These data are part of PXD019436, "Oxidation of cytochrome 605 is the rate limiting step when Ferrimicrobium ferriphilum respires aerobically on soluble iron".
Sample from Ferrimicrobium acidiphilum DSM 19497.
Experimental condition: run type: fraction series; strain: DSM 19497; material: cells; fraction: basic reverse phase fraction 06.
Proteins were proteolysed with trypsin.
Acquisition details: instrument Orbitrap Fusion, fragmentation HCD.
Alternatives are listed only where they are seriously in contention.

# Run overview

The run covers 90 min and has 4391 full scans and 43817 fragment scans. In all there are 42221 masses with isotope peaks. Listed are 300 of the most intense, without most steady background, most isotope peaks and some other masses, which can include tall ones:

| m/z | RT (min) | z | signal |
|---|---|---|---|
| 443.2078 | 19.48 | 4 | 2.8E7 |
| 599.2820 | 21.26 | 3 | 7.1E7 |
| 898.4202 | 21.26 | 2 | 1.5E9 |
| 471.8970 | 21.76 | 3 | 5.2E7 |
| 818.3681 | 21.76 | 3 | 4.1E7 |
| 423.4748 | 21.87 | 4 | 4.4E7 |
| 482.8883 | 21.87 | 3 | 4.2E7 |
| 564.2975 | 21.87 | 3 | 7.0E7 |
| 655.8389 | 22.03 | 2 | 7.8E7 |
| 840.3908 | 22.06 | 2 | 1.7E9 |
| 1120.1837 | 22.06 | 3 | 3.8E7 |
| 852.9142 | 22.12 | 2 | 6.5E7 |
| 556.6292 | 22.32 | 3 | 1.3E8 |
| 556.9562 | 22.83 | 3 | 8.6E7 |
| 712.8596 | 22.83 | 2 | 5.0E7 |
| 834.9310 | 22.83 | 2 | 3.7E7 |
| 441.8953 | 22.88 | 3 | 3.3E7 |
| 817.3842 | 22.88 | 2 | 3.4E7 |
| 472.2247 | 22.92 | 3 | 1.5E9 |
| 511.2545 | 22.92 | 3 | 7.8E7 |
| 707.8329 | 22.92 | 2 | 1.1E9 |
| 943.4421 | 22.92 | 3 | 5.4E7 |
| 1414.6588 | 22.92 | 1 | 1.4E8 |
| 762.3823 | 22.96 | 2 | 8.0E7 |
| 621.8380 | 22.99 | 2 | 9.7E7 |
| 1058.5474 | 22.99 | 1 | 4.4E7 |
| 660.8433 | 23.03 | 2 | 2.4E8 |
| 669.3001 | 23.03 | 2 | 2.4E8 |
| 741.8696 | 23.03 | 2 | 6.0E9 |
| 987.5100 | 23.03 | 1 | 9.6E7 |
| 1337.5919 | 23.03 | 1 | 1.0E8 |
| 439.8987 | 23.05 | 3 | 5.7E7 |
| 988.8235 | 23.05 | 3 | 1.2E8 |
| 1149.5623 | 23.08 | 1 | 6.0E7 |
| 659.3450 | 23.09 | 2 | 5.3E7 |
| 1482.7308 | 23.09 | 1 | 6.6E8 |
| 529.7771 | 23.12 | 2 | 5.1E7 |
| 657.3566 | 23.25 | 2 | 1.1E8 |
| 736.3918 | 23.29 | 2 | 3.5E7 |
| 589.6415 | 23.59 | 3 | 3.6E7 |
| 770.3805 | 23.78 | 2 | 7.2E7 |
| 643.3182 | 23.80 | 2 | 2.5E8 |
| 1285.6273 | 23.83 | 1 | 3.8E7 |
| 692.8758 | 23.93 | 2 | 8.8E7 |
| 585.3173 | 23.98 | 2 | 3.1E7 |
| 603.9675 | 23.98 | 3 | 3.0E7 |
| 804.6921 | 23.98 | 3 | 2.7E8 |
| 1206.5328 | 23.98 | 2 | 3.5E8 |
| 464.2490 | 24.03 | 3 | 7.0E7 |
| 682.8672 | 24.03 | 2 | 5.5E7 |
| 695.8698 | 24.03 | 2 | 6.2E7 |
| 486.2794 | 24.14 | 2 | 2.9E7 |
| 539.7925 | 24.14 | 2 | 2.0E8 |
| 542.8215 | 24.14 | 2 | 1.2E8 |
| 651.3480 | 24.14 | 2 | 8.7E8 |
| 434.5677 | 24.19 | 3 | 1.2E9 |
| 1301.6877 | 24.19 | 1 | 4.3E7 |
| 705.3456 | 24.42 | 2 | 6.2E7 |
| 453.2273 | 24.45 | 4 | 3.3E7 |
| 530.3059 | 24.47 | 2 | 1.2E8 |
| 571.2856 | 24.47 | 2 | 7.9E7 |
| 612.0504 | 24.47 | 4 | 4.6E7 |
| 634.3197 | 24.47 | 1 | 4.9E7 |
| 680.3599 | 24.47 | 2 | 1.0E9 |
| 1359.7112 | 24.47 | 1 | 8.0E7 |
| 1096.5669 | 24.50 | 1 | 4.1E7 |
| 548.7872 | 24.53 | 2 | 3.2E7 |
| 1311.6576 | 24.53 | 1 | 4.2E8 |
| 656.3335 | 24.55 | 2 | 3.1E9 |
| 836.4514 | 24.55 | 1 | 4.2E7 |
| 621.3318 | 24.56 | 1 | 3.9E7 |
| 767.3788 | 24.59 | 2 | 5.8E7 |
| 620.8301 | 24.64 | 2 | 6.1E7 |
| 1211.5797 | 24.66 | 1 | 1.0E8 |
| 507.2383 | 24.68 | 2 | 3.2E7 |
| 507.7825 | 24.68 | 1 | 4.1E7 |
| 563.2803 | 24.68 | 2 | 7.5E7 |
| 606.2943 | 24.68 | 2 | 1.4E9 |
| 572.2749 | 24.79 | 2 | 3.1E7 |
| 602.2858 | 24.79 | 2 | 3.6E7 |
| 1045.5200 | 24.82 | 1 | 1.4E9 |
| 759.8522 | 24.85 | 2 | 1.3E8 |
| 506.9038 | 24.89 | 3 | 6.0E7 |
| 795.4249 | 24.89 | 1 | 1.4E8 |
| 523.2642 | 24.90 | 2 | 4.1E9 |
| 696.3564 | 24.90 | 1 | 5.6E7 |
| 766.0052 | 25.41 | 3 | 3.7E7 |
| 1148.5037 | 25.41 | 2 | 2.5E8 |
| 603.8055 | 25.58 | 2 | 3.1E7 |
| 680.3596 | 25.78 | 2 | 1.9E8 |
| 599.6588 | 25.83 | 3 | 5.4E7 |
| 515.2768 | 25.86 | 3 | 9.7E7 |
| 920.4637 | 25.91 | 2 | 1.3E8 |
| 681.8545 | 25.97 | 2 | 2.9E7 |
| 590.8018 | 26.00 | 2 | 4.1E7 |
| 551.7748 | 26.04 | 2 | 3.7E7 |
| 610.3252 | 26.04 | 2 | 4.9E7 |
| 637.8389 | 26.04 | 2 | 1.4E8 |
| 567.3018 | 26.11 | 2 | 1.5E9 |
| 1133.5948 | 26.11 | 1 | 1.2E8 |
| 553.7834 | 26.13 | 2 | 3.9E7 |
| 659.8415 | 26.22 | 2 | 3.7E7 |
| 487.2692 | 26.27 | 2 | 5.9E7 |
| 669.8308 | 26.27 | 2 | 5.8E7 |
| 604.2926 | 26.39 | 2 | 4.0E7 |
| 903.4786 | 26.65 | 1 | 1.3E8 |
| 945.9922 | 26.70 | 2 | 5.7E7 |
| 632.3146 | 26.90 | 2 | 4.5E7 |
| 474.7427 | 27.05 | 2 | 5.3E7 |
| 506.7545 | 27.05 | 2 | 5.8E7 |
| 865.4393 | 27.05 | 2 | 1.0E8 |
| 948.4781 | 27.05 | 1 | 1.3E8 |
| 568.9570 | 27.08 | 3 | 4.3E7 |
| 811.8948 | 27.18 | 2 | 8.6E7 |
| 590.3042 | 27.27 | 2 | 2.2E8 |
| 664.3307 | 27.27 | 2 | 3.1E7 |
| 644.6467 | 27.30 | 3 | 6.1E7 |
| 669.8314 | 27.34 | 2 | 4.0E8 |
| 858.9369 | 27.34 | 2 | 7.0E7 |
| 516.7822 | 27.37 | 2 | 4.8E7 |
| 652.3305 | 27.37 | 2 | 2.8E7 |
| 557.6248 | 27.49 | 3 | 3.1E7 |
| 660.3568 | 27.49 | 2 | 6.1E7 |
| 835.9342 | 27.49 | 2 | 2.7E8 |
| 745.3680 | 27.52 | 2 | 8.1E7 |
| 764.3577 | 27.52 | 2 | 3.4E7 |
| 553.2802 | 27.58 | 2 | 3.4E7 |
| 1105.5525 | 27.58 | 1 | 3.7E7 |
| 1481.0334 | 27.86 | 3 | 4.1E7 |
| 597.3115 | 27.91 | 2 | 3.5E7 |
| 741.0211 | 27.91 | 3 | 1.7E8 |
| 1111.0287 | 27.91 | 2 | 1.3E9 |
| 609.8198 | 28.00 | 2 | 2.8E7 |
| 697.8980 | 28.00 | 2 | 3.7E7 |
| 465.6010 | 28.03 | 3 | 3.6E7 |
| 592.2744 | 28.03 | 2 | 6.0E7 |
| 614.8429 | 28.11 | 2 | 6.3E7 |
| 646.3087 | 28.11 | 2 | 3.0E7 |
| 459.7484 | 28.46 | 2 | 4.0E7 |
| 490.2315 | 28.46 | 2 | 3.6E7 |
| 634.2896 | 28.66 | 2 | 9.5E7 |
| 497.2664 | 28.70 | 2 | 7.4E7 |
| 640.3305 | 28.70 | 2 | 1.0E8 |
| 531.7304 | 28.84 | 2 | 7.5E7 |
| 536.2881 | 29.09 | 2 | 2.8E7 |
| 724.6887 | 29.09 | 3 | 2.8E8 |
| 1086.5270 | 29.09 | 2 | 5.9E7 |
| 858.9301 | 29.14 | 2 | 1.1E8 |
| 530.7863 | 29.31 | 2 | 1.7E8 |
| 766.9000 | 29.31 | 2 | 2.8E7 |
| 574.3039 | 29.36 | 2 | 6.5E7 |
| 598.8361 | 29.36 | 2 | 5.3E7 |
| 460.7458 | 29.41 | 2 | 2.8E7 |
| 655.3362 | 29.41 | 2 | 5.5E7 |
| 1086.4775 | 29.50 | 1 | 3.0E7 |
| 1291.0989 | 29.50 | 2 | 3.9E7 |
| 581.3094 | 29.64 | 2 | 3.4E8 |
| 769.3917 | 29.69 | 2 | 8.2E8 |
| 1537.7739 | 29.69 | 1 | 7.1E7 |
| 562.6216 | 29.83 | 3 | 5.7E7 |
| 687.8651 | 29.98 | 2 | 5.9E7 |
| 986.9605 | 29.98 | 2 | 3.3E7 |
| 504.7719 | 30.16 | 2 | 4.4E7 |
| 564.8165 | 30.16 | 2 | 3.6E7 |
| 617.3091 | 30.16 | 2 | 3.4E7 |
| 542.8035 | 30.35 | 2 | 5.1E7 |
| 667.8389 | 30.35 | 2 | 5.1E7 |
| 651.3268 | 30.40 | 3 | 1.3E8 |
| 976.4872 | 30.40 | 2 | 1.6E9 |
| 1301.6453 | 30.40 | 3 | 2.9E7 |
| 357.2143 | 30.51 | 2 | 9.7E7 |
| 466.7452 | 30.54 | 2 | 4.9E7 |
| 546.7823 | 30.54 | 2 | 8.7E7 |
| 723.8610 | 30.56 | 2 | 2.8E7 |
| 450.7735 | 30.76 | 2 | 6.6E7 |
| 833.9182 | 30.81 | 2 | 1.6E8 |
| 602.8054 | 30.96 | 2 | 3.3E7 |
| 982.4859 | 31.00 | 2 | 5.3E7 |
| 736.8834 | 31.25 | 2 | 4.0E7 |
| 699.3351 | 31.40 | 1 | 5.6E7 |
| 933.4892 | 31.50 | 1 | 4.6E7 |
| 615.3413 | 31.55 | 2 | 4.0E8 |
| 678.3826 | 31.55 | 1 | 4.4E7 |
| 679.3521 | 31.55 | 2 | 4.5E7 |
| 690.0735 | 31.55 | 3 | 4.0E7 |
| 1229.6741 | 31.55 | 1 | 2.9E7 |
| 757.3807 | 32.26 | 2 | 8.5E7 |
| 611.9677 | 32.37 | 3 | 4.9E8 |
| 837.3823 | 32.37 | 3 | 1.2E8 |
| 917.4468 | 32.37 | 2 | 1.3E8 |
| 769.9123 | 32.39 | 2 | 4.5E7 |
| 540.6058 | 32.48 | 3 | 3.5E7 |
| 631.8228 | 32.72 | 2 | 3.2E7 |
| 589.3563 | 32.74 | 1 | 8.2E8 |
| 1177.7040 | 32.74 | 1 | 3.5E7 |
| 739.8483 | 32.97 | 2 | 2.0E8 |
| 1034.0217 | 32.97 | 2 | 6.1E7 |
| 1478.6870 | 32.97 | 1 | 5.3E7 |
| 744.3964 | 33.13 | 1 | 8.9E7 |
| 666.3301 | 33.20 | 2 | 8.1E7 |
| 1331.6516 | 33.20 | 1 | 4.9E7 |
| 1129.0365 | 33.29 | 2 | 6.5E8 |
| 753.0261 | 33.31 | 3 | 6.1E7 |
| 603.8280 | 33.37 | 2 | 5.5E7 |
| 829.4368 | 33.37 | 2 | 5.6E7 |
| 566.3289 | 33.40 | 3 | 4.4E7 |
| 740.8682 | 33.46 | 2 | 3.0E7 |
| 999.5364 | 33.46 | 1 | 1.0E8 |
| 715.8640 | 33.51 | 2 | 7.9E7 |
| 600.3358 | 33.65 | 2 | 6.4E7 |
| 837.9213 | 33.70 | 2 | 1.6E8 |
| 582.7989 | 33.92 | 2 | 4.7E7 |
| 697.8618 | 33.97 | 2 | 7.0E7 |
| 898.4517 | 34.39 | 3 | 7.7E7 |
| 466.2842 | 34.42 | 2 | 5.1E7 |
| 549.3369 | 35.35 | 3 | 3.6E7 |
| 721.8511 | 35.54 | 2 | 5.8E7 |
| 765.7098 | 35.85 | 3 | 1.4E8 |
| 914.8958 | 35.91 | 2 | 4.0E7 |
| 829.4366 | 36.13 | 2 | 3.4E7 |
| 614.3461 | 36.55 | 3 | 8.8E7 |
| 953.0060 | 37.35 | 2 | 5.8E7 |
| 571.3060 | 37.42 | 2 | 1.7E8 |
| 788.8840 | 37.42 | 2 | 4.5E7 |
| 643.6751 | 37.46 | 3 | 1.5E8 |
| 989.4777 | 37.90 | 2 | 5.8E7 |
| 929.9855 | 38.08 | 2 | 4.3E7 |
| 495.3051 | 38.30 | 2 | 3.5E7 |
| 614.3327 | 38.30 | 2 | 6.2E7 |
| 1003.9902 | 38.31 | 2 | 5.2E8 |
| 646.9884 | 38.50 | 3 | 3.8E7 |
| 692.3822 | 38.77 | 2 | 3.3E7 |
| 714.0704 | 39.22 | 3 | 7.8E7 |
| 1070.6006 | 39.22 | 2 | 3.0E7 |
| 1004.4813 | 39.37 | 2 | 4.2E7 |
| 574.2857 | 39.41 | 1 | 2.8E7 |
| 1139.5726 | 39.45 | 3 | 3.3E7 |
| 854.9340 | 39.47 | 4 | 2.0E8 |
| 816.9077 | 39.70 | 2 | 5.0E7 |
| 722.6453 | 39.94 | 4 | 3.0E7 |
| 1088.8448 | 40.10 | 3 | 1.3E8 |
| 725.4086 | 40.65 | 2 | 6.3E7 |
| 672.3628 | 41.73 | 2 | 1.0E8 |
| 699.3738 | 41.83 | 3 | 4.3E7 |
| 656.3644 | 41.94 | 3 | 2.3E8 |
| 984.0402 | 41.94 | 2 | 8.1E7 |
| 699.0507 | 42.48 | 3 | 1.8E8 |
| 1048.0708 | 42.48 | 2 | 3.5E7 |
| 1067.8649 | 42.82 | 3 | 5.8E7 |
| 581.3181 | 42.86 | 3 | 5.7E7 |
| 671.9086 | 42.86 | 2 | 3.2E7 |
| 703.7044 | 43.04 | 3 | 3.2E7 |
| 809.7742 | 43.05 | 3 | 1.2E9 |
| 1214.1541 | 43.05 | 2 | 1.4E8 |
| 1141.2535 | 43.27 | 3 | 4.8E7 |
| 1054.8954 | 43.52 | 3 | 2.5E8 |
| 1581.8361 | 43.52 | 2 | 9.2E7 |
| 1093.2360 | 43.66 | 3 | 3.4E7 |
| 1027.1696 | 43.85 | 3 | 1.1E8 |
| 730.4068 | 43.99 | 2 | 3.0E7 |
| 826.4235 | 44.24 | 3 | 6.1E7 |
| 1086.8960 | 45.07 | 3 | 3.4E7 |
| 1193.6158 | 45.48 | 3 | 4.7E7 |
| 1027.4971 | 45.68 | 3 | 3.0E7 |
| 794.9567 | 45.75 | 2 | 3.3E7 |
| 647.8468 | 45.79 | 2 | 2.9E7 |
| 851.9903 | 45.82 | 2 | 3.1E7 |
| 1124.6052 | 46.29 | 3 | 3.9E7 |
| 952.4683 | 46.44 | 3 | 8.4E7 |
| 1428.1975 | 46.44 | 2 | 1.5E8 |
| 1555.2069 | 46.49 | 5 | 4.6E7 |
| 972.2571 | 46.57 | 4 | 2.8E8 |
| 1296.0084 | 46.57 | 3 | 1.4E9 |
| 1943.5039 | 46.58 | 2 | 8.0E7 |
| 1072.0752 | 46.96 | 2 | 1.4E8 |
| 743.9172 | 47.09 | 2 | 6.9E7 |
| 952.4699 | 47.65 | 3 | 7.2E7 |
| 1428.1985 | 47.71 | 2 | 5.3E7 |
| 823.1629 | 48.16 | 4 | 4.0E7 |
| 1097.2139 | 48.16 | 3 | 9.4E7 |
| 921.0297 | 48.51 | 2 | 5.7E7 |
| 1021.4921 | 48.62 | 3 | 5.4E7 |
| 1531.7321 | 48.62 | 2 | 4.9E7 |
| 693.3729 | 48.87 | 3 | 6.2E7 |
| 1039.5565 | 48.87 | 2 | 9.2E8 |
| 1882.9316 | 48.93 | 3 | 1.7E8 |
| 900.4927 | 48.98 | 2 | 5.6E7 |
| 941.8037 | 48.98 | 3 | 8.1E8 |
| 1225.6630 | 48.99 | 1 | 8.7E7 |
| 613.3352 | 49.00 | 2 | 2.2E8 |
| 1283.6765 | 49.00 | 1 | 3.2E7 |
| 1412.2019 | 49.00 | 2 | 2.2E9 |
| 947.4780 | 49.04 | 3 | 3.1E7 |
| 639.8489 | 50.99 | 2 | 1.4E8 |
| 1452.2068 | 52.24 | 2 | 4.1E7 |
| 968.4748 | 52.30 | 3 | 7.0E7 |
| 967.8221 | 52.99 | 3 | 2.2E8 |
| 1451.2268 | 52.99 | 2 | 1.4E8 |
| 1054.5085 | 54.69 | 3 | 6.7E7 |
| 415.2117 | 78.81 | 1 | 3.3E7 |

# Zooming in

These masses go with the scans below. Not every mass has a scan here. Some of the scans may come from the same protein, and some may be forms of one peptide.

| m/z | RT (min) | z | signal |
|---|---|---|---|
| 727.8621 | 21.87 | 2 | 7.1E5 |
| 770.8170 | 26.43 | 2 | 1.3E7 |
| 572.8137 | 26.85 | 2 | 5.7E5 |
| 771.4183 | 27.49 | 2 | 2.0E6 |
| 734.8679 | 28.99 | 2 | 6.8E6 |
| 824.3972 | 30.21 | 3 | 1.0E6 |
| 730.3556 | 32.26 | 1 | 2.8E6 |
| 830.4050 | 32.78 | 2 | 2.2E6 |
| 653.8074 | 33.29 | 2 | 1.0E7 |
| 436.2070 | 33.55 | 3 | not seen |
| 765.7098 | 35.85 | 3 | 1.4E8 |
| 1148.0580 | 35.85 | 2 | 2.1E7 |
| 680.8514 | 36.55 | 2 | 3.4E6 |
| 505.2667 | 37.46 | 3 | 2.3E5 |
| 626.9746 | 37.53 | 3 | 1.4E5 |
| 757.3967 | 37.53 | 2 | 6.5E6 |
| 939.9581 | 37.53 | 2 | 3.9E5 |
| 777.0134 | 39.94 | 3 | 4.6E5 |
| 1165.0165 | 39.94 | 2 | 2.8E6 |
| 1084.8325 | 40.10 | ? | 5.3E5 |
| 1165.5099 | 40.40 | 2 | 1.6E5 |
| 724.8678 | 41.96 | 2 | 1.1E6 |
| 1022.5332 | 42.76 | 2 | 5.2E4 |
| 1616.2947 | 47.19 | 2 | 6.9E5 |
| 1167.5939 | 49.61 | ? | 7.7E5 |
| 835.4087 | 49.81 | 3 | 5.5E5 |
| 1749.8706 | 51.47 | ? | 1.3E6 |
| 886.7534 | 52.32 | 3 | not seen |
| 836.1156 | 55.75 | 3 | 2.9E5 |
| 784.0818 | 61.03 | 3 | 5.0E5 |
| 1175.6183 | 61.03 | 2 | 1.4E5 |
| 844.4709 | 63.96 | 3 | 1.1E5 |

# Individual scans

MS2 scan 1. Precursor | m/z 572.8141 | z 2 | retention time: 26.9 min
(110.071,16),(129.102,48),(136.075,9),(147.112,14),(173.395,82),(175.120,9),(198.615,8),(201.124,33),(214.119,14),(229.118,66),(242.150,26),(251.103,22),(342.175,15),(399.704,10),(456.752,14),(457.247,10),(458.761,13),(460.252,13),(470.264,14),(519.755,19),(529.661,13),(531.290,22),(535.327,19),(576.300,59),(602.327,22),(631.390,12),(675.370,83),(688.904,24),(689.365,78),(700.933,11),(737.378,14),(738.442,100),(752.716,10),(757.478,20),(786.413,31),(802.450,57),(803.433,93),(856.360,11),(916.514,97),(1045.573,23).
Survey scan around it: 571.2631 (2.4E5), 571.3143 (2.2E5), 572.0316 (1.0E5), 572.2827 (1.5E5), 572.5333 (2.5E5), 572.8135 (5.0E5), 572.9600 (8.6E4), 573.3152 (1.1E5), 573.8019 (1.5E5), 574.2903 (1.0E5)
Assigned peaks: 147.11 [y1] | 576.30 [y5] | 675.37 [y6] | 803.43 [y7] | 916.51 [y8] | 458.76 [y8²⁺] | 229.12 [b2] | 470.26 [b4] | 129.10 [y1-H2O] | 786.41 [y7-NH3] | 201.12 [a2] | 242.15 [int IQ]
Rank 1: VEIQVSDNLK
Est. probability: 0.99
Lower-ranked matches: -

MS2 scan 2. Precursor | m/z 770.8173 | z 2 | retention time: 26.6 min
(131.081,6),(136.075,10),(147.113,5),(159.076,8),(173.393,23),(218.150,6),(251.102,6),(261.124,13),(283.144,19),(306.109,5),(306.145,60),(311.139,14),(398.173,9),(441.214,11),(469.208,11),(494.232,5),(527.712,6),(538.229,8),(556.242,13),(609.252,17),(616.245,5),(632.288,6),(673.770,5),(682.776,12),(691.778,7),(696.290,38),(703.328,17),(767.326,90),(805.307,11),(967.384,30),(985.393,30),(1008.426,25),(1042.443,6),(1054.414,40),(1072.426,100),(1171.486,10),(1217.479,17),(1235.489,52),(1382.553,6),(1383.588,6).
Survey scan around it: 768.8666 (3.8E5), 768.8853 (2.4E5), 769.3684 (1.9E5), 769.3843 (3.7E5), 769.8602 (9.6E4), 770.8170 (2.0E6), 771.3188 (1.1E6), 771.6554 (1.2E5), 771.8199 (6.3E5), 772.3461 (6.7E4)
Assigned peaks: none made
Rank 1: none found

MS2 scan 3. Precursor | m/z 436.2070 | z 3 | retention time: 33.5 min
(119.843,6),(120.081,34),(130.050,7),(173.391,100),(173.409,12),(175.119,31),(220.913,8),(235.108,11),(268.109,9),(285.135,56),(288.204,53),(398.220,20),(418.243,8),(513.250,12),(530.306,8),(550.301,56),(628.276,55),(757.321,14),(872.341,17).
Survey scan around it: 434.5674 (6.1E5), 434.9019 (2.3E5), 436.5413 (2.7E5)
Assigned peaks: 175.12 [y1] | 288.20 [y2] | 550.30 [y4] | 285.14 [b2] | 398.22 [b3] | 513.25 [b4] | 628.28 [b5] | 757.32 [b6] | 872.34 [b7] | 418.24 [y3-NH3] | 120.08 [F immonium]
Rank 1: FHIDDEDFLR
Est. probability: 0.99
Lower-ranked matches: -

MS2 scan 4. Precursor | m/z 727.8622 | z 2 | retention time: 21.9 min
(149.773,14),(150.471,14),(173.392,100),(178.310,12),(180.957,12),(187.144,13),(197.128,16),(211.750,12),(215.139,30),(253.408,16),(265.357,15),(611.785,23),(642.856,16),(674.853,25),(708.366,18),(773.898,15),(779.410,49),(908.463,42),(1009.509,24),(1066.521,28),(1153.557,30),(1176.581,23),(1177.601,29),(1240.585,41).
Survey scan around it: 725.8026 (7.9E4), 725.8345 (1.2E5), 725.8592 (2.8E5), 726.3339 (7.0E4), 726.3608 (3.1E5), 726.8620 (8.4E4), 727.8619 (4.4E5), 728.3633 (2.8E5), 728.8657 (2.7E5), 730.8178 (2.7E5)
Assigned peaks: 708.37 [y6] | 779.41 [y7] | 1009.51 [y9] | 1066.52 [y10] | 1153.56 [y11] | 1240.59 [y12] | 215.14 [b2] | 1176.58 [y12-CH4SO] | 611.79 [y12-H2O²⁺] | 197.13 [b2-H2O] | 187.14 [a2]
Rank 1: LTSSGTEATM(+15.99)TALR
Est. probability: 0.99
Lower-ranked matches: -

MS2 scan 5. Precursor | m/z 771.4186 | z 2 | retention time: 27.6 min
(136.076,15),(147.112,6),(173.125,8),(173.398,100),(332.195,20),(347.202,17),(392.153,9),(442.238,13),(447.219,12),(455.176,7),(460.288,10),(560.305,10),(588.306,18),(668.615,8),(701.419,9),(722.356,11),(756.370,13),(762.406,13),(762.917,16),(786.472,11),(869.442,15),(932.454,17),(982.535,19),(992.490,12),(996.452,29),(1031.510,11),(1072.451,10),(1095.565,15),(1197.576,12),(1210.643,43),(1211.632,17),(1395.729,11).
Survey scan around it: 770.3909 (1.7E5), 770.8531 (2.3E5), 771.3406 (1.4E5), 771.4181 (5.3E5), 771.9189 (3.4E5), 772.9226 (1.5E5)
Assigned peaks: 147.11 [y1] | 332.20 [y3] | 447.22 [y4] | 560.31 [y5] | 786.47 [y7] | 442.24 [b4] | 756.37 [b7] | 869.44 [b8] | 982.54 [b9] | 1210.64 [b11] | 1395.73 [b13] | 762.41 [precursor-H2O²⁺] | 762.92 [precursor-NH3²⁺]
Rank 1: GRIDGQELILDGQK
Est. probability: 0.99
Lower-ranked matches: -

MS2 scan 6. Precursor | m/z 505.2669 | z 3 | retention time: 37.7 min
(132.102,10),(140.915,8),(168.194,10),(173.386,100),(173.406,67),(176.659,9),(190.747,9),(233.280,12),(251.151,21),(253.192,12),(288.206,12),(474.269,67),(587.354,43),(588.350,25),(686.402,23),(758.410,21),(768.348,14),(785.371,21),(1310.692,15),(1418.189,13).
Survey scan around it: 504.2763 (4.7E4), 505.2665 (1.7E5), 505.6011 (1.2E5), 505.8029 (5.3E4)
Assigned peaks: 288.21 [y2] | 474.27 [y4] | 587.35 [y5] | 785.37 [b7] | 768.35 [b7-NH3]
Rank 1: QAIEDLDAAIGEIR
Est. probability: 0.90
Lower-ranked matches: -

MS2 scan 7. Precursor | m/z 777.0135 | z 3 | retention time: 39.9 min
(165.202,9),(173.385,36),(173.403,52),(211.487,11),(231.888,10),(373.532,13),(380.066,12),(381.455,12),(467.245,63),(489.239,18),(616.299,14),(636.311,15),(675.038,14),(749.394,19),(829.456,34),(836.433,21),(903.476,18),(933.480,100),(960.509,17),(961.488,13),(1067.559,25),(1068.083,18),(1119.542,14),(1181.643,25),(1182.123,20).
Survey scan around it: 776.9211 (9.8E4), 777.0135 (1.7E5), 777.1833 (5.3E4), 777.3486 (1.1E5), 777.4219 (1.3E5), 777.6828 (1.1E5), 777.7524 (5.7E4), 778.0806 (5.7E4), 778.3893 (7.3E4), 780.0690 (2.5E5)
Assigned peaks: 489.24 [y4] | 636.31 [y5] | 749.39 [y6] | 836.43 [y7] | 933.48 [y8] | 467.25 [y8²⁺] | 1119.54 [y10]
Rank 1: LSESEFSDWEGEPSLFEGQR
Est. probability: 0.90
Lower-ranked matches: -

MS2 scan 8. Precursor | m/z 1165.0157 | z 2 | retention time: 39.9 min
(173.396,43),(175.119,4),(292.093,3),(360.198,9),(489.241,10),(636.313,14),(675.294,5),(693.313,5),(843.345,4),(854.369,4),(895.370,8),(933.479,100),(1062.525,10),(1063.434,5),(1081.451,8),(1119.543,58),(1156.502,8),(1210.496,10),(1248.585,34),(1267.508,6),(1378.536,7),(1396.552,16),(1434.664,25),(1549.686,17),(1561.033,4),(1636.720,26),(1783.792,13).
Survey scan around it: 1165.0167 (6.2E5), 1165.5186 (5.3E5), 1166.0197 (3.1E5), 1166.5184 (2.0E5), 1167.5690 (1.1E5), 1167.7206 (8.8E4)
Same neutral mass as scan 7, in a different charge state and at about the same time. The peaks in common include scan 7's y4, y5, y8 and y10.
Assigned peaks: 175.12 [y1] | 360.20 [y3] | 489.24 [y4] | 636.31 [y5] | 933.48 [y8] | 1062.53 [y9] | 1119.54 [y10] | 1248.59 [y11] | 1434.66 [y12] | 1549.69 [y13] | 1636.72 [y14] | 1783.79 [y15] | 693.31 [b6] | 895.37 [b8] | 1081.45 [b9] | 1210.50 [b10] | 1267.51 [b11] | 1396.55 [b12] | 675.29 [b6-H2O] | 1063.43 [b9-H2O] | 1378.54 [b12-H2O] | 1156.50 [precursor-NH3²⁺]
Rank 1: LSESEFSDWEGEPSLFEGQR
Est. probability: 0.99
Lower-ranked matches: -

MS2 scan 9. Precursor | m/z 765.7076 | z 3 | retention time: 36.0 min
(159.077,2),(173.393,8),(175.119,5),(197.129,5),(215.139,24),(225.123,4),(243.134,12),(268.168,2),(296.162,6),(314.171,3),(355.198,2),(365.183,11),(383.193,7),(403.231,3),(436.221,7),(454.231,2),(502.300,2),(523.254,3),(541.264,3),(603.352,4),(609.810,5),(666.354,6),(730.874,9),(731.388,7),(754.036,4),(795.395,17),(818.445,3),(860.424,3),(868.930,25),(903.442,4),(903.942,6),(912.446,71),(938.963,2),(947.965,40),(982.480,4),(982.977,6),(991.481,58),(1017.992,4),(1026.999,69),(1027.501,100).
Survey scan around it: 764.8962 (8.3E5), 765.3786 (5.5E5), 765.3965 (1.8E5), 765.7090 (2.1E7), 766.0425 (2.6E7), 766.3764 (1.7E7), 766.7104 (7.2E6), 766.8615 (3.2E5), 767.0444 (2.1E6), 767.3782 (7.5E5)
Assigned peaks: 175.12 [y1] | 403.23 [y3] | 502.30 [y4] | 603.35 [y5] | 818.45 [y7] | 609.81 [y10²⁺] | 666.35 [y11²⁺] | 730.87 [y12²⁺] | 795.40 [y13²⁺] | 868.93 [y14²⁺] | 912.45 [y15²⁺] | 947.97 [y16²⁺] | 991.48 [y17²⁺] | 1027.00 [y18²⁺] | 243.13 [b2] | 314.17 [b3] | 860.42 [y14-NH3²⁺] | 903.44 [y15-H2O²⁺] | 938.96 [y16-H2O²⁺] | 982.48 [y17-H2O²⁺] | 1017.99 [y18-H2O²⁺] | 225.12 [b2-H2O] | 296.16 [b3-H2O] | 383.19 [b4-H2O] | 454.23 [b5-H2O] | 541.26 [b6-H2O] | 215.14 [a2] | 159.08 [int AS] | 903.94 [y15-H2O²⁺+i] | 982.98 [y17-H2O²⁺+i] | 1027.50 [y18²⁺+i]
Rank 1: ELASASFEELRDESQTVIDR
Est. probability: 0.99
Lower-ranked matches: -

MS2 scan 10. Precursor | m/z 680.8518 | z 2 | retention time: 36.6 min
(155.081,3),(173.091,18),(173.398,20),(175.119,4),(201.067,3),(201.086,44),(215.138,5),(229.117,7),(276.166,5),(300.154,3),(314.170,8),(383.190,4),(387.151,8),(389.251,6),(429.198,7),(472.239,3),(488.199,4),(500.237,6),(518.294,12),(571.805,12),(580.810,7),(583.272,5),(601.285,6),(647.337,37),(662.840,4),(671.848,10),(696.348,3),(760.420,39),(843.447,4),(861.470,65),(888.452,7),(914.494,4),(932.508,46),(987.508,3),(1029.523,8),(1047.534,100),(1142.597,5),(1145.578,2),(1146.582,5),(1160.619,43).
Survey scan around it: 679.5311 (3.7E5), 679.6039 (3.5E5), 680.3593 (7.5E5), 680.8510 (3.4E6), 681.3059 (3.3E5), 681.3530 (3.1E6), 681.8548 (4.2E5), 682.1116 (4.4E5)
Assigned peaks: 175.12 [y1] | 276.17 [y2] | 389.25 [y3] | 518.29 [y4] | 647.34 [y5] | 760.42 [y6] | 861.47 [y7] | 932.51 [y8] | 1047.53 [y9] | 1160.62 [y10] | 580.81 [y10²⁺] | 201.09 [b2] | 314.17 [b3] | 429.20 [b4] | 500.24 [b5] | 601.29 [b6] | 914.49 [y8-H2O] | 1029.52 [y9-H2O] | 1142.60 [y10-H2O] | 571.81 [y10-H2O²⁺] | 583.27 [b6-H2O] | 173.09 [a2] | 472.24 [a5] | 671.85 [precursor-H2O²⁺] | 215.14 [int TL] | 229.12 [int ID] | 300.15 [int IDA]
Rank 1: AEIDATLEELTR
Est. probability: 0.99
Lower-ranked matches: -

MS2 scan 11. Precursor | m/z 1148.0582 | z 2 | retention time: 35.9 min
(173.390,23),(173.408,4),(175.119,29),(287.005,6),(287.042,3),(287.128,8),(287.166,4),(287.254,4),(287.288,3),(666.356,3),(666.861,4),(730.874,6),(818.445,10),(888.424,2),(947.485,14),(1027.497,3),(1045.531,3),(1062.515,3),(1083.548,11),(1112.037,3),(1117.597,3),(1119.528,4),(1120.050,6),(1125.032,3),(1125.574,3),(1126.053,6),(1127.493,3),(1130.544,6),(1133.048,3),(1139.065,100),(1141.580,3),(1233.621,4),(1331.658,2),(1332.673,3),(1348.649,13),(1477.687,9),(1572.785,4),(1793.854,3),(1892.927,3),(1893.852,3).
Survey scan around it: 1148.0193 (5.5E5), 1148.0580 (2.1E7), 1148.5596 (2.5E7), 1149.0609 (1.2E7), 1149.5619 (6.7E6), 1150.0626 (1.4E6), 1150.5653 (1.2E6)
Same neutral mass as scan 9, at another charge and at about the same time. Recurring here: scan 9's y1, y7, y11²⁺ and y12²⁺.
Assigned peaks: 175.12 [y1] | 818.45 [y7] | 947.49 [y8] | 1062.52 [y9] | 666.36 [y11²⁺] | 730.87 [y12²⁺] | 1083.55 [y19²⁺] | 1233.62 [b11] | 1348.65 [b12] | 1477.69 [b13] | 1793.85 [b16] | 1892.93 [b17] | 888.42 [b16-H2O²⁺] | 1139.07 [precursor-H2O²⁺] | 666.86 [y11²⁺+i]
Rank 1: ELASASFEELRDESQTVIDR
Est. probability: 0.90
Lower-ranked matches: -

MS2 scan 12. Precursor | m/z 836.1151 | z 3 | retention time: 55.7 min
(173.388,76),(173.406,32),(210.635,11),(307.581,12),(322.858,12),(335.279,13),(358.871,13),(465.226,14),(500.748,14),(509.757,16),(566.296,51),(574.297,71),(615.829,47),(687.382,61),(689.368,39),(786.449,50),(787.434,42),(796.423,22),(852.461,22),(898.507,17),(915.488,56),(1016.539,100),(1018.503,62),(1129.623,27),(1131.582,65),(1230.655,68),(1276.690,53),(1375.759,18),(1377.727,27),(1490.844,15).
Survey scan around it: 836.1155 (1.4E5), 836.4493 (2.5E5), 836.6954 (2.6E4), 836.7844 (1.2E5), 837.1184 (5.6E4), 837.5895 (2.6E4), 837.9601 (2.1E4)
Assigned peaks: 574.30 [y5] | 687.38 [y6] | 786.45 [y7] | 915.49 [y8] | 1016.54 [y9] | 1129.62 [y10] | 1276.69 [y11] | 1375.76 [y12] | 1018.50 [b10] | 509.76 [b10²⁺] | 1131.58 [b11] | 566.30 [b11²⁺] | 1230.66 [b12] | 615.83 [b12²⁺] | 1377.73 [b13] | 689.37 [b13²⁺] | 796.42 [b15²⁺] | 465.23 [b9-H2O²⁺] | 500.75 [b10-H2O²⁺] | 787.43 [b15-H2O²⁺]
Rank 1: RFGLEGAESAIVFLTEVLNEGVR
Est. probability: 0.90
Lower-ranked matches: -

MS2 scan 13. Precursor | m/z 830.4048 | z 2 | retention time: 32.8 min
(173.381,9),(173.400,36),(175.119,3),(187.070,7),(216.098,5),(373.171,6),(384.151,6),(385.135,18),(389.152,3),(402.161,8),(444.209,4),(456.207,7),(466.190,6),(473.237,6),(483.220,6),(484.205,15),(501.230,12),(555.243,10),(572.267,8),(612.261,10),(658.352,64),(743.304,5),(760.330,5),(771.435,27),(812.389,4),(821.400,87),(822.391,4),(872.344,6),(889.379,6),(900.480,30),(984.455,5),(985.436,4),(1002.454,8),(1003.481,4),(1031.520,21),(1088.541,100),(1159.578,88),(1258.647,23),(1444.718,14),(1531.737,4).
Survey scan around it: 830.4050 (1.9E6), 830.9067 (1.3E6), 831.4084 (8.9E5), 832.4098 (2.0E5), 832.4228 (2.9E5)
Assigned peaks: 175.12 [y1] | 658.35 [y6] | 771.44 [y7] | 900.48 [y8] | 1031.52 [y9] | 1088.54 [y10] | 1159.58 [y11] | 1258.65 [y12] | 1444.72 [y14] | 1531.74 [y15] | 216.10 [b2] | 402.16 [b4] | 501.23 [b5] | 572.27 [b6] | 760.33 [b8] | 889.38 [b9] | 1002.45 [b10] | 384.15 [b4-H2O] | 385.14 [b4-NH3] | 483.22 [b5-H2O] | 484.21 [b5-NH3] | 555.24 [b6-NH3] | 612.26 [b7-NH3] | 743.30 [b8-NH3] | 872.34 [b9-NH3] | 985.44 [b10-NH3] | 473.24 [a5] | 821.40 [precursor-H2O²⁺] | 187.07 [int GE] | 373.17 [int SGEV] | 389.15 [int AGME]
Rank 1: QSGEVAGMELPSGLER
Est. probability: 0.99
Lower-ranked matches: -

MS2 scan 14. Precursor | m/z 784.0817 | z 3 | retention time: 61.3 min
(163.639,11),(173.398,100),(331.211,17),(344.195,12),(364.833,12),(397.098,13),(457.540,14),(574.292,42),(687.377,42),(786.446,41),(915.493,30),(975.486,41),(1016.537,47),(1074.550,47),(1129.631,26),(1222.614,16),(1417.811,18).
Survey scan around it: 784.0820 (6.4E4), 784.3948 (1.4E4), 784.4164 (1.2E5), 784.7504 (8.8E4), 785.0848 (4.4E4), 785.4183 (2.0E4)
Against scan 12, the neutral mass is about 156.10 Da lighter. The peaks in common include scan 12's y5, y6, y7, y8, y9 and y10. Shifted by that mass: scan 12's b11 to 975.49 (b10 here), b12 to 1074.55 (b11 here).
Assigned peaks: 331.21 [y3] | 574.29 [y5] | 687.38 [y6] | 344.20 [y6²⁺] | 786.45 [y7] | 915.49 [y8] | 1016.54 [y9] | 1129.63 [y10] | 975.49 [b10] | 1074.55 [b11]
Rank 1: FGLEGAESAIVFLTEVLNEGVR
Est. probability: 0.90
Lower-ranked matches: -

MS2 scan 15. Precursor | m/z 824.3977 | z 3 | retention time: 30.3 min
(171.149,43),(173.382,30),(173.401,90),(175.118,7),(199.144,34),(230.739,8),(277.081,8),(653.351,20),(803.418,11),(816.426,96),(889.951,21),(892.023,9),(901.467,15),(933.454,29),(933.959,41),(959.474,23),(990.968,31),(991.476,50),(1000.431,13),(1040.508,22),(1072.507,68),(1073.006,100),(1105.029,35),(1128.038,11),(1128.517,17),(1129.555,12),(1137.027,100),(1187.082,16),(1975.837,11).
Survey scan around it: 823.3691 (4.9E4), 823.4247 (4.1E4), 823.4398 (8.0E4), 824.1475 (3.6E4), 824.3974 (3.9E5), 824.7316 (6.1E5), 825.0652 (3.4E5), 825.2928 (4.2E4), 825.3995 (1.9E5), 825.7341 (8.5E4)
Assigned peaks: 175.12 [y1] | 816.43 [y14²⁺] | 889.95 [y15²⁺] | 933.45 [y16²⁺] | 990.97 [y17²⁺] | 1072.51 [y18²⁺] | 1137.03 [y19²⁺] | 199.14 [b2] | 1040.51 [y18-CH4SO²⁺] | 1105.03 [y19-CH4SO²⁺] | 1128.04 [y19-H2O²⁺] | 1128.52 [y19-NH3²⁺] | 171.15 [a2] | 933.96 [y16²⁺+i] | 991.48 [y17²⁺+i] | 1073.01 [y18²⁺+i]
Rank 1: VVEYDSM(+15.99)PTEPDRVDVIYATR
Est. probability: 0.90
Lower-ranked matches: -

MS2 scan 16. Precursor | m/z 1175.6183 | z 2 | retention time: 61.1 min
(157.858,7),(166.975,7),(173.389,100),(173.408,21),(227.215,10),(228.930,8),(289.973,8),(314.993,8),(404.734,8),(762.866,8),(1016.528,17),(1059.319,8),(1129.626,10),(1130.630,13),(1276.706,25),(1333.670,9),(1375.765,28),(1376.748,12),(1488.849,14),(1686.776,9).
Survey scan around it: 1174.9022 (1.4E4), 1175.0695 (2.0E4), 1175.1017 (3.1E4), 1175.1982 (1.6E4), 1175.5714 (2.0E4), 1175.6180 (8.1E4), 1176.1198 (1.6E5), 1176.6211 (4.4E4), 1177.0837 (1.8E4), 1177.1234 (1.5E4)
Relative to scan 12, the neutral mass is about 156.10 Da lighter. Shared peaks include scan 12's y10, y11 and y12.
Assigned peaks: 1129.63 [y10] | 1276.71 [y11] | 1375.77 [y12] | 1488.85 [y13] | 1130.63 [y10+i]
Rank 1: FGLEGAESAIVFLTEVLNEGVR
Est. probability: 0.60
Lower-ranked matches: -

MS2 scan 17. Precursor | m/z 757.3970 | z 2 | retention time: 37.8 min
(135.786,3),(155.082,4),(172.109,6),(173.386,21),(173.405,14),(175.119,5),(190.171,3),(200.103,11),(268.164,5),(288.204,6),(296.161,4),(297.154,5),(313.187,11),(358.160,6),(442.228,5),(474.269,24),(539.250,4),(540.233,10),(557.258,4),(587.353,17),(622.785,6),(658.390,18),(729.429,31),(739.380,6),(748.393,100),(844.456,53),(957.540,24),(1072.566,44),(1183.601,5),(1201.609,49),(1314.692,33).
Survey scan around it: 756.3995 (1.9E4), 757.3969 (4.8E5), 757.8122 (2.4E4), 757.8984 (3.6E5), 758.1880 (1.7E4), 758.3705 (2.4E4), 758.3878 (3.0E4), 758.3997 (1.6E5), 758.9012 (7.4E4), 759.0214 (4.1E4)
The same neutral mass as scan 6, at another charge and at about the same time. Shared peaks include that scan's y2, y4 and y5.
Assigned peaks: 175.12 [y1] | 288.20 [y2] | 474.27 [y4] | 587.35 [y5] | 658.39 [y6] | 729.43 [y7] | 844.46 [y8] | 957.54 [y9] | 1072.57 [y10] | 1201.61 [y11] | 1314.69 [y12] | 200.10 [b2] | 313.19 [b3] | 442.23 [b4] | 557.26 [b5] | 1183.60 [y11-H2O] | 296.16 [b3-NH3] | 539.25 [b5-H2O] | 540.23 [b5-NH3] | 172.11 [a2] | 748.39 [precursor-H2O²⁺] | 358.16 [int IED]
Rank 1: QAIEDLDAAIGEIR
Est. probability: 0.99
Lower-ranked matches: -

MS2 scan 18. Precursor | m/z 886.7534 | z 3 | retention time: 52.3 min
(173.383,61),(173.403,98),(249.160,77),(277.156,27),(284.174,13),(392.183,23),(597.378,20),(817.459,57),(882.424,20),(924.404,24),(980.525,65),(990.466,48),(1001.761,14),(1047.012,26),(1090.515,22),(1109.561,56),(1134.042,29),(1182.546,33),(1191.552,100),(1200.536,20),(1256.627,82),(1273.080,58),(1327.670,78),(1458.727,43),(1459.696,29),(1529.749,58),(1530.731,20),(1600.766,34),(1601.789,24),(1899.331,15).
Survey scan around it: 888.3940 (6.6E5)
Assigned peaks: 284.17 [y2] | 597.38 [y5] | 817.46 [y7] | 980.53 [y8] | 1109.56 [y9] | 1256.63 [y10] | 1327.67 [y11] | 1458.73 [y12] | 1529.75 [y13] | 1600.77 [y14] | 882.42 [y15²⁺] | 990.47 [y17²⁺] | 1047.01 [y18²⁺] | 1090.52 [y19²⁺] | 1134.04 [y20²⁺] | 1191.55 [y21²⁺] | 1273.08 [y22²⁺] | 277.16 [b2] | 392.18 [b3] | 1200.54 [b11] | 1182.55 [b11-H2O] | 249.16 [a2]
Rank 1: IYDSSLSEYAAMAFEYGYSLIHK
Est. probability: 0.99
Lower-ranked matches: -

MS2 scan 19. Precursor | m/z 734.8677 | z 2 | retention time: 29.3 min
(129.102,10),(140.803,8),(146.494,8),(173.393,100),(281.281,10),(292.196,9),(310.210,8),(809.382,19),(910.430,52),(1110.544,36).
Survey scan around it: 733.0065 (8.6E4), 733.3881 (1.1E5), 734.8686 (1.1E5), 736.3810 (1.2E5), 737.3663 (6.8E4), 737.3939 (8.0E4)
Assigned peaks: 809.38 [y7] | 910.43 [y8] | 1110.54 [y10] | 129.10 [a2]
Rank 1: VGTTSLTTEAGEFR
Est. probability: 0.60
Lower-ranked matches: -

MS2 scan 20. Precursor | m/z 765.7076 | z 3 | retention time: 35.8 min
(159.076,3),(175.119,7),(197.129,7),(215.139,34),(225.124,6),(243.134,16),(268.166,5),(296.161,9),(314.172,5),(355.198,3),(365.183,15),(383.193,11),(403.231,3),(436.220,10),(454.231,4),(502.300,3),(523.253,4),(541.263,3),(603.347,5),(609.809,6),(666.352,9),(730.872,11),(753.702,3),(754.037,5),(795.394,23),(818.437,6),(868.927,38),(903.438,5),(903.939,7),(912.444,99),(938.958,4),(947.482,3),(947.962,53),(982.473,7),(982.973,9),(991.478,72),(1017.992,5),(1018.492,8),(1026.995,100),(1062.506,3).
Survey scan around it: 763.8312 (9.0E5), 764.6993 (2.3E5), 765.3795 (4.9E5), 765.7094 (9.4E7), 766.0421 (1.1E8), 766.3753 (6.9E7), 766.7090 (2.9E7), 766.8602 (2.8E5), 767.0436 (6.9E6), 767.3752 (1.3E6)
Same precursor as scan 9 and at about the same time. Recurring here: that scan's y11²⁺, y12²⁺, y13²⁺, y14²⁺, y15²⁺, y16²⁺, y17²⁺ and y18²⁺.
Assigned peaks: 175.12 [y1] | 403.23 [y3] | 502.30 [y4] | 603.35 [y5] | 818.44 [y7] | 947.48 [y8] | 1062.51 [y9] | 609.81 [y10²⁺] | 666.35 [y11²⁺] | 730.87 [y12²⁺] | 795.39 [y13²⁺] | 868.93 [y14²⁺] | 912.44 [y15²⁺] | 947.96 [y16²⁺] | 991.48 [y17²⁺] | 1027.00 [y18²⁺] | 243.13 [b2] | 314.17 [b3] | 903.44 [y15-H2O²⁺] | 903.94 [y15-NH3²⁺] | 938.96 [y16-H2O²⁺] | 982.47 [y17-H2O²⁺] | 982.97 [y17-NH3²⁺] | 1017.99 [y18-H2O²⁺] | 1018.49 [y18-NH3²⁺] | 225.12 [b2-H2O] | 296.16 [b3-H2O] | 383.19 [b4-H2O] | 454.23 [b5-H2O] | 541.26 [b6-H2O] | 215.14 [a2] | 159.08 [int AS]
Rank 1: ELASASFEELRDESQTVIDR
Est. probability: 0.99
Lower-ranked matches: -

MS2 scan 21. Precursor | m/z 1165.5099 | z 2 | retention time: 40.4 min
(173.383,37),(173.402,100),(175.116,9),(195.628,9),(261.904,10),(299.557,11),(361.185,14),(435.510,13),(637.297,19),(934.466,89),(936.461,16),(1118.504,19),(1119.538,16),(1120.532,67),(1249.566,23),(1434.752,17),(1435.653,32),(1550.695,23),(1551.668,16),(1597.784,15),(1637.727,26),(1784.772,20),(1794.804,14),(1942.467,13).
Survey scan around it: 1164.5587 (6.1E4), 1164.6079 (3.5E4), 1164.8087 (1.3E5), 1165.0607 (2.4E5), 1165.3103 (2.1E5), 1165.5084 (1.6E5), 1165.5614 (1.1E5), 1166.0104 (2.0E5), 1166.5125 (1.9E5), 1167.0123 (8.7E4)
Relative to scan 7, the neutral mass is about 0.99 Da heavier. Moved by the same mass: that scan's y5 to 637.30, y8 to 934.47, y10 to 1120.53.
Assigned peaks: 175.12 [y1] | 361.19 [y3] | 637.30 [y5] | 934.47 [y8] | 1120.53 [y10] | 1249.57 [y11] | 1435.65 [y12] | 1550.70 [y13] | 1637.73 [y14] | 1784.77 [y15]
Rank 1: LSESEFSDWEGEPSLFEGQ(+0.98)R
Est. probability: 0.98
Lower-ranked matches: -

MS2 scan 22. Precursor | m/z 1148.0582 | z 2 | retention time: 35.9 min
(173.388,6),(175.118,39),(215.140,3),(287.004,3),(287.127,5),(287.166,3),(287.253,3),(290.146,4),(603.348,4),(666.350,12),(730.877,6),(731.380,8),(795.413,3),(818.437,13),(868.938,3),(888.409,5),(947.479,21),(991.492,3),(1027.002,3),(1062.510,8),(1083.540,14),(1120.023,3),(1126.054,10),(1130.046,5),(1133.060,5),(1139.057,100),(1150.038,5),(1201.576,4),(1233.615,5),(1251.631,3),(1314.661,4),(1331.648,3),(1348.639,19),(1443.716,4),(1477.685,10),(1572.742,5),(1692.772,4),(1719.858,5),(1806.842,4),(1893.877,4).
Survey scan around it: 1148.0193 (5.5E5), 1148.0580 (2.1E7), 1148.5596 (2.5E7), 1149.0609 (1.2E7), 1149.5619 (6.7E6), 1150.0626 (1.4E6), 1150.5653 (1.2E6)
The same precursor as scan 11 and at about the same time. Shared peaks include scan 11's b13, y1, y7, y8, y9, y11²⁺, y12²⁺ and y19²⁺.
Assigned peaks: 175.12 [y1] | 290.15 [y2] | 603.35 [y5] | 818.44 [y7] | 947.48 [y8] | 1062.51 [y9] | 666.35 [y11²⁺] | 730.88 [y12²⁺] | 868.94 [y14²⁺] | 991.49 [y17²⁺] | 1027.00 [y18²⁺] | 1083.54 [y19²⁺] | 1233.62 [b11] | 1348.64 [b12] | 1477.69 [b13] | 1692.77 [b15] | 1201.58 [y10-NH3] | 1314.66 [y11-NH3] | 1443.72 [y12-NH3] | 1572.74 [y13-NH3] | 1806.84 [y15-NH3] | 888.41 [b16-H2O²⁺] | 215.14 [a2] | 1139.06 [precursor-H2O²⁺] | 731.38 [y12²⁺+i]
Rank 1: ELASASFEELRDESQTVIDR
Est. probability: 0.99
Lower-ranked matches: -

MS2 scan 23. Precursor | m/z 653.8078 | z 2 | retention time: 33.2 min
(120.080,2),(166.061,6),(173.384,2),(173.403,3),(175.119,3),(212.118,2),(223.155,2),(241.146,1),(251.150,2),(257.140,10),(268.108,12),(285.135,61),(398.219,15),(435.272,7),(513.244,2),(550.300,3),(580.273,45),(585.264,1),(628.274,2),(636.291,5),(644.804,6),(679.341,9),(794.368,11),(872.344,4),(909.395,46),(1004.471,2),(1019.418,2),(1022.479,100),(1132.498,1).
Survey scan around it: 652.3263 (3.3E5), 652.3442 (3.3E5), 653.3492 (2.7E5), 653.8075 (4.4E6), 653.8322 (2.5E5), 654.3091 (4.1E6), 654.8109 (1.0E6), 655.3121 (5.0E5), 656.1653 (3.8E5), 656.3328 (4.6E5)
The same neutral mass as scan 3, at another charge and at about the same time. Recurring here: scan 3's b2, b3, b4, b5, b7, y1 and y4.
Assigned peaks: 175.12 [y1] | 435.27 [y3] | 550.30 [y4] | 679.34 [y5] | 794.37 [y6] | 909.40 [y7] | 1022.48 [y8] | 580.27 [y9²⁺] | 285.14 [b2] | 398.22 [b3] | 513.24 [b4] | 628.27 [b5] | 872.34 [b7] | 1019.42 [b8] | 1132.50 [b9] | 1004.47 [y8-H2O] | 257.14 [a2] | 644.80 [precursor-H2O²⁺] | 223.16 [int HI-CO] | 251.15 [int HI] | 120.08 [F immonium]
Rank 1: FHIDDEDFLR
Est. probability: 0.99
Lower-ranked matches: -

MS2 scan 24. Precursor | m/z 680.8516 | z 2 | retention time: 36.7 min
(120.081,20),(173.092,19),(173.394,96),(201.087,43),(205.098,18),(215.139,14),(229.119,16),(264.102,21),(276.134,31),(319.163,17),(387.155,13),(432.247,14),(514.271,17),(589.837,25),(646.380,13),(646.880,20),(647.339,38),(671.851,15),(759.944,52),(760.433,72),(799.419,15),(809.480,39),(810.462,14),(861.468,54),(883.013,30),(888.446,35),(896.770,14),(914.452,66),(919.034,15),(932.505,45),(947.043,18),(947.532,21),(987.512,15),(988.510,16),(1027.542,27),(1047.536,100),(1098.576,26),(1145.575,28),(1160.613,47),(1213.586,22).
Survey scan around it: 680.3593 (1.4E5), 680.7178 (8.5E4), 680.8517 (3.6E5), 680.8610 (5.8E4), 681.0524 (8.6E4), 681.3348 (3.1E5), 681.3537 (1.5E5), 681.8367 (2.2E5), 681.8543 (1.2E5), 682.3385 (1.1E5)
Same precursor as scan 10 and at about the same time. The peaks in common include scan 10's b2, y5, y6, y7, y8, y9 and y10.
Assigned peaks: 647.34 [y5] | 760.43 [y6] | 861.47 [y7] | 932.51 [y8] | 1047.54 [y9] | 1160.61 [y10] | 201.09 [b2] | 173.09 [a2] | 671.85 [precursor-H2O²⁺]
Rank 1: AEIDATLEELTR
Est. probability: 0.99
Lower-ranked matches: -

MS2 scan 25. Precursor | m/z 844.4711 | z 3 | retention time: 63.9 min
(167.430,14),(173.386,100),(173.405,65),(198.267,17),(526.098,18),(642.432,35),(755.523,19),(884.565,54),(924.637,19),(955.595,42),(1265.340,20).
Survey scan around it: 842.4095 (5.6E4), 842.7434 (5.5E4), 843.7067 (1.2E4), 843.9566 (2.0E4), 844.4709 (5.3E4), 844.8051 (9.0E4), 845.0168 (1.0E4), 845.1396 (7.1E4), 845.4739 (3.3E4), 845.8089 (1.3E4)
Assigned peaks: 642.43 [y5] | 755.52 [y6] | 884.57 [y7] | 955.60 [y8]
Rank 1: VFLTDGLADSTELTLAEILQLLR
Est. probability: 0.60
Lower-ranked matches: -

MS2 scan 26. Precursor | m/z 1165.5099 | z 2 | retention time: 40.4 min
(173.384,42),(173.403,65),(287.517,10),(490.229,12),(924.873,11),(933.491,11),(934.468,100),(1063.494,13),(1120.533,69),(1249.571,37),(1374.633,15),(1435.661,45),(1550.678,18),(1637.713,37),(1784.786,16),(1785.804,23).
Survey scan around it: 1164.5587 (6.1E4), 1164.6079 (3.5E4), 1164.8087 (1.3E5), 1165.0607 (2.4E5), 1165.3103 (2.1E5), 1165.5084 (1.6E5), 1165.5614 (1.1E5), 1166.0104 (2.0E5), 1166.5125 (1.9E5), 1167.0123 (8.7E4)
The same precursor as scan 21 and at about the same time. The peaks in common include scan 21's y8, y10, y11, y12, y13, y14 and y15.
Assigned peaks: 490.23 [y4] | 934.47 [y8] | 1120.53 [y10] | 1249.57 [y11] | 1435.66 [y12] | 1550.68 [y13] | 1637.71 [y14] | 1784.79 [y15] | 1785.80 [y15+i]
Rank 1: LSESEFSDWEGEPSLFEGQ(+0.98)R
Est. probability: 0.85
Lower-ranked matches: -

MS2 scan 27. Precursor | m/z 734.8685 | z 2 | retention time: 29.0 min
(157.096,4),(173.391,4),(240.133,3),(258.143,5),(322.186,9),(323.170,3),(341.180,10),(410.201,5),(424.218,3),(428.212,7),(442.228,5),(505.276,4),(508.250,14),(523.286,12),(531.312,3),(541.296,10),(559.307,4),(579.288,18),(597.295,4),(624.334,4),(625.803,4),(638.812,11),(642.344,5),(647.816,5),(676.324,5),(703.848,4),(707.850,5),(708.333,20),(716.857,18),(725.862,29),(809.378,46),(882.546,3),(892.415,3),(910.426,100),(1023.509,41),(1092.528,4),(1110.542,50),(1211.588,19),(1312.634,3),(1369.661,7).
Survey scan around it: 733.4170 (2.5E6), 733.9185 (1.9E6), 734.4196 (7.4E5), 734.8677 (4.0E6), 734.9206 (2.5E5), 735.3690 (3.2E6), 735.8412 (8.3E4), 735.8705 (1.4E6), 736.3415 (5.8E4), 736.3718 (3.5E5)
Assigned peaks: 322.19 [y2] | 508.25 [y4] | 579.29 [y5] | 708.33 [y6] | 809.38 [y7] | 910.43 [y8] | 1023.51 [y9] | 1110.54 [y10] | 1211.59 [y11] | 1312.63 [y12] | 1369.66 [y13] | 157.10 [b2] | 258.14 [b3] | 559.31 [b6] | 892.42 [y8-H2O] | 1092.53 [y10-H2O] | 597.30 [y11-H2O²⁺] | 647.82 [y12-H2O²⁺] | 676.32 [y13-H2O²⁺] | 240.13 [b3-H2O] | 341.18 [b4-H2O] | 428.21 [b5-H2O] | 541.30 [b6-H2O] | 642.34 [b7-H2O] | 531.31 [a6] | 725.86 [precursor-H2O²⁺]
Rank 1: VGTTSLTTEAGEFR
Est. probability: 0.99
Lower-ranked matches: -

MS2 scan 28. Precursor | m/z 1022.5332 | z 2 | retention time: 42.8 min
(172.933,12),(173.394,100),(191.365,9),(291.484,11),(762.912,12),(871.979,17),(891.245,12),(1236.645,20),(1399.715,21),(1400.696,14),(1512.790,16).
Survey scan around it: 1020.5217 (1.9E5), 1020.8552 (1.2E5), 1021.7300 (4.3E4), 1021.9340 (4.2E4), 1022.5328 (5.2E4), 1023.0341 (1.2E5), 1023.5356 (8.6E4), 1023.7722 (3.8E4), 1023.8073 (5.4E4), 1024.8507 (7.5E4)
Assigned peaks: 1236.65 [y10] | 1399.72 [y11] | 1512.79 [y12]
Rank 1: ISSMLLYGDLKDWYLAR
Est. probability: 0.60
Lower-ranked matches: -

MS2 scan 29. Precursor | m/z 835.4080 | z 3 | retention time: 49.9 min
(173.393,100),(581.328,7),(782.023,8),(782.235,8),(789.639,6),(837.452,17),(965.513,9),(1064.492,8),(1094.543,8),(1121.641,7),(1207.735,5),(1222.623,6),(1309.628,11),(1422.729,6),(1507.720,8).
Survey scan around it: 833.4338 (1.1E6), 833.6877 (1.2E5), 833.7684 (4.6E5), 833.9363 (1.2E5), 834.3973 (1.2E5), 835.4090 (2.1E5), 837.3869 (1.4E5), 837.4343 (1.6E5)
Assigned peaks: 581.33 [y5] | 837.45 [y8] | 965.51 [y9] | 1094.54 [y10] | 1222.62 [y12] | 1309.63 [y13] | 1422.73 [y14] | 1064.49 [b10-H2O]
Rank 1: AMGYSWLSSVLSGAEQGAQSSIFK
Est. probability: 0.90
Lower-ranked matches: -

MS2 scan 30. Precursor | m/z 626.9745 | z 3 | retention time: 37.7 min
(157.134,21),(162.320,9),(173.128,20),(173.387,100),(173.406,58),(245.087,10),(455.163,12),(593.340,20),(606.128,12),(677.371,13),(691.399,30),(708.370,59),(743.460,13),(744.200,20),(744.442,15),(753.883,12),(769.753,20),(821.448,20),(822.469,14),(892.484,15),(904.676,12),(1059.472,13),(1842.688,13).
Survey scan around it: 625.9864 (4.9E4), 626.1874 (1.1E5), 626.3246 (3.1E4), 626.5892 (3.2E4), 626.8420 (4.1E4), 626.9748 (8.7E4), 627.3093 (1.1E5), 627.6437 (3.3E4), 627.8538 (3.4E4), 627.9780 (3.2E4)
Assigned peaks: 593.34 [y5] | 708.37 [y6] | 821.45 [y7] | 892.48 [y8] | 157.13 [a2]
Rank 1: AITEEEGEQALDAYLAR
Est. probability: 0.90
Lower-ranked matches: -

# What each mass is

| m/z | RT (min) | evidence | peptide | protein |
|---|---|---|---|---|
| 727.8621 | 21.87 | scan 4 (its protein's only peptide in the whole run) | LTSSGTEATM(+15.99)TALR | hemL (rests on one peptide) |
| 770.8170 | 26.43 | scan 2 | unknown | - |
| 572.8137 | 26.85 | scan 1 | VEIQVSDNLK | devS |
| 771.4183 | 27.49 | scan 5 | GRIDGQELILDGQK | acrC |
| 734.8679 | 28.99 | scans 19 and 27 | VGTTSLTTEAGEFR | proB |
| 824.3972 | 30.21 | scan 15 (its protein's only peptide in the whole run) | VVEYDSM(+15.99)PTEPDRVDVIYATR | pyrB (rests on one peptide) |
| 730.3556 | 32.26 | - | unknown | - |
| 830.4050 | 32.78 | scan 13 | QSGEVAGMELPSGLER | purC1 |
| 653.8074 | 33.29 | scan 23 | FHIDDEDFLR | Uncharacterized protein (A0A0D8FS95) |
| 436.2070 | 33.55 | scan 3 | FHIDDEDFLR | Uncharacterized protein (A0A0D8FS95) |
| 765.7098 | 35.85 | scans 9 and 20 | ELASASFEELRDESQTVIDR | Uncharacterized protein (A0A0D8FS95) |
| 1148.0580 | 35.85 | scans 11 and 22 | ELASASFEELRDESQTVIDR | Uncharacterized protein (A0A0D8FS95) |
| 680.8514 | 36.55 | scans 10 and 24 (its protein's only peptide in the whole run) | AEIDATLEELTR | pheS (rests on one peptide) |
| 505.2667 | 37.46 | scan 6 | QAIEDLDAAIGEIR | devS |
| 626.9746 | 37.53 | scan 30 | AITEEEGEQALDAYLAR | kgd |
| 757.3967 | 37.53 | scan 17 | QAIEDLDAAIGEIR | devS |
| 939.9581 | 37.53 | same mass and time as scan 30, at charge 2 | AITEEEGEQALDAYLAR | kgd |
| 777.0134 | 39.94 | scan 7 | LSESEFSDWEGEPSLFEGQR | purC1 |
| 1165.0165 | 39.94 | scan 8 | LSESEFSDWEGEPSLFEGQR | purC1 |
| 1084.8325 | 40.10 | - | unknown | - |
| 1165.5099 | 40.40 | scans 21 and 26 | LSESEFSDWEGEPSLFEGQ(+0.98)R | purC1 |
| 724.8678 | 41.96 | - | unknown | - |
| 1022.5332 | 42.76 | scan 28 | ISSMLLYGDLKDWYLAR (uncertain) | purC1, if the peptide is right |
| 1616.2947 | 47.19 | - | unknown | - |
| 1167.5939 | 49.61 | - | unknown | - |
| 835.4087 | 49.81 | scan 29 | AMGYSWLSSVLSGAEQGAQSSIFK | acrC |
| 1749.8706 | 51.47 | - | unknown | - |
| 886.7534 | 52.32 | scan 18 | IYDSSLSEYAAMAFEYGYSLIHK | kgd |
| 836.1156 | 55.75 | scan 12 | RFGLEGAESAIVFLTEVLNEGVR | kgd |
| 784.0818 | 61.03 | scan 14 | FGLEGAESAIVFLTEVLNEGVR | kgd |
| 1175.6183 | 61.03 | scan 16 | FGLEGAESAIVFLTEVLNEGVR (uncertain) | kgd, if the peptide is right |
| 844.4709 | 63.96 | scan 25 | VFLTDGLADSTELTLAEILQLLR (uncertain) | kgd, if the peptide is right |

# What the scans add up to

- Scans 1, 6 and 17: 2 peptides of Redox sensor histidine kinase response regulator DevS (devS, A0A0D8FXT4). These scans cover residues 218-231 and 306-315 of its 367 residues.
- Scans 3, 9, 11, 20, 22 and 23: 2 peptides of Uncharacterized protein (FEAC_21220, A0A0D8FS95). These scans cover residues 7-36 of its 84 residues.
- Scans 5 and 29: 2 peptides of Acryloyl-CoA reductase (NADH) (acrC, A0A0D8FYG6). These scans cover residues 147-160 and 313-336 of its 421 residues.
- Scans 7, 8, 13, 21 and 26: 2 peptides of phosphoribosylaminoimidazolesuccinocarboxamide synthase (purC1, A0A0D8FWD6). These scans cover residues 119-134 and 274-293 of its 302 residues. Scan 28 may belong here too.
- Scans 12, 14, 18 and 30: 4 peptides of Multifunctional 2-oxoglutarate metabolism enzyme (kgd, A0A0D8FS52). These scans cover residues 568-590, 840-856 and 1004-1026 of its 1289 residues. Scans 16 and 25 may belong here too.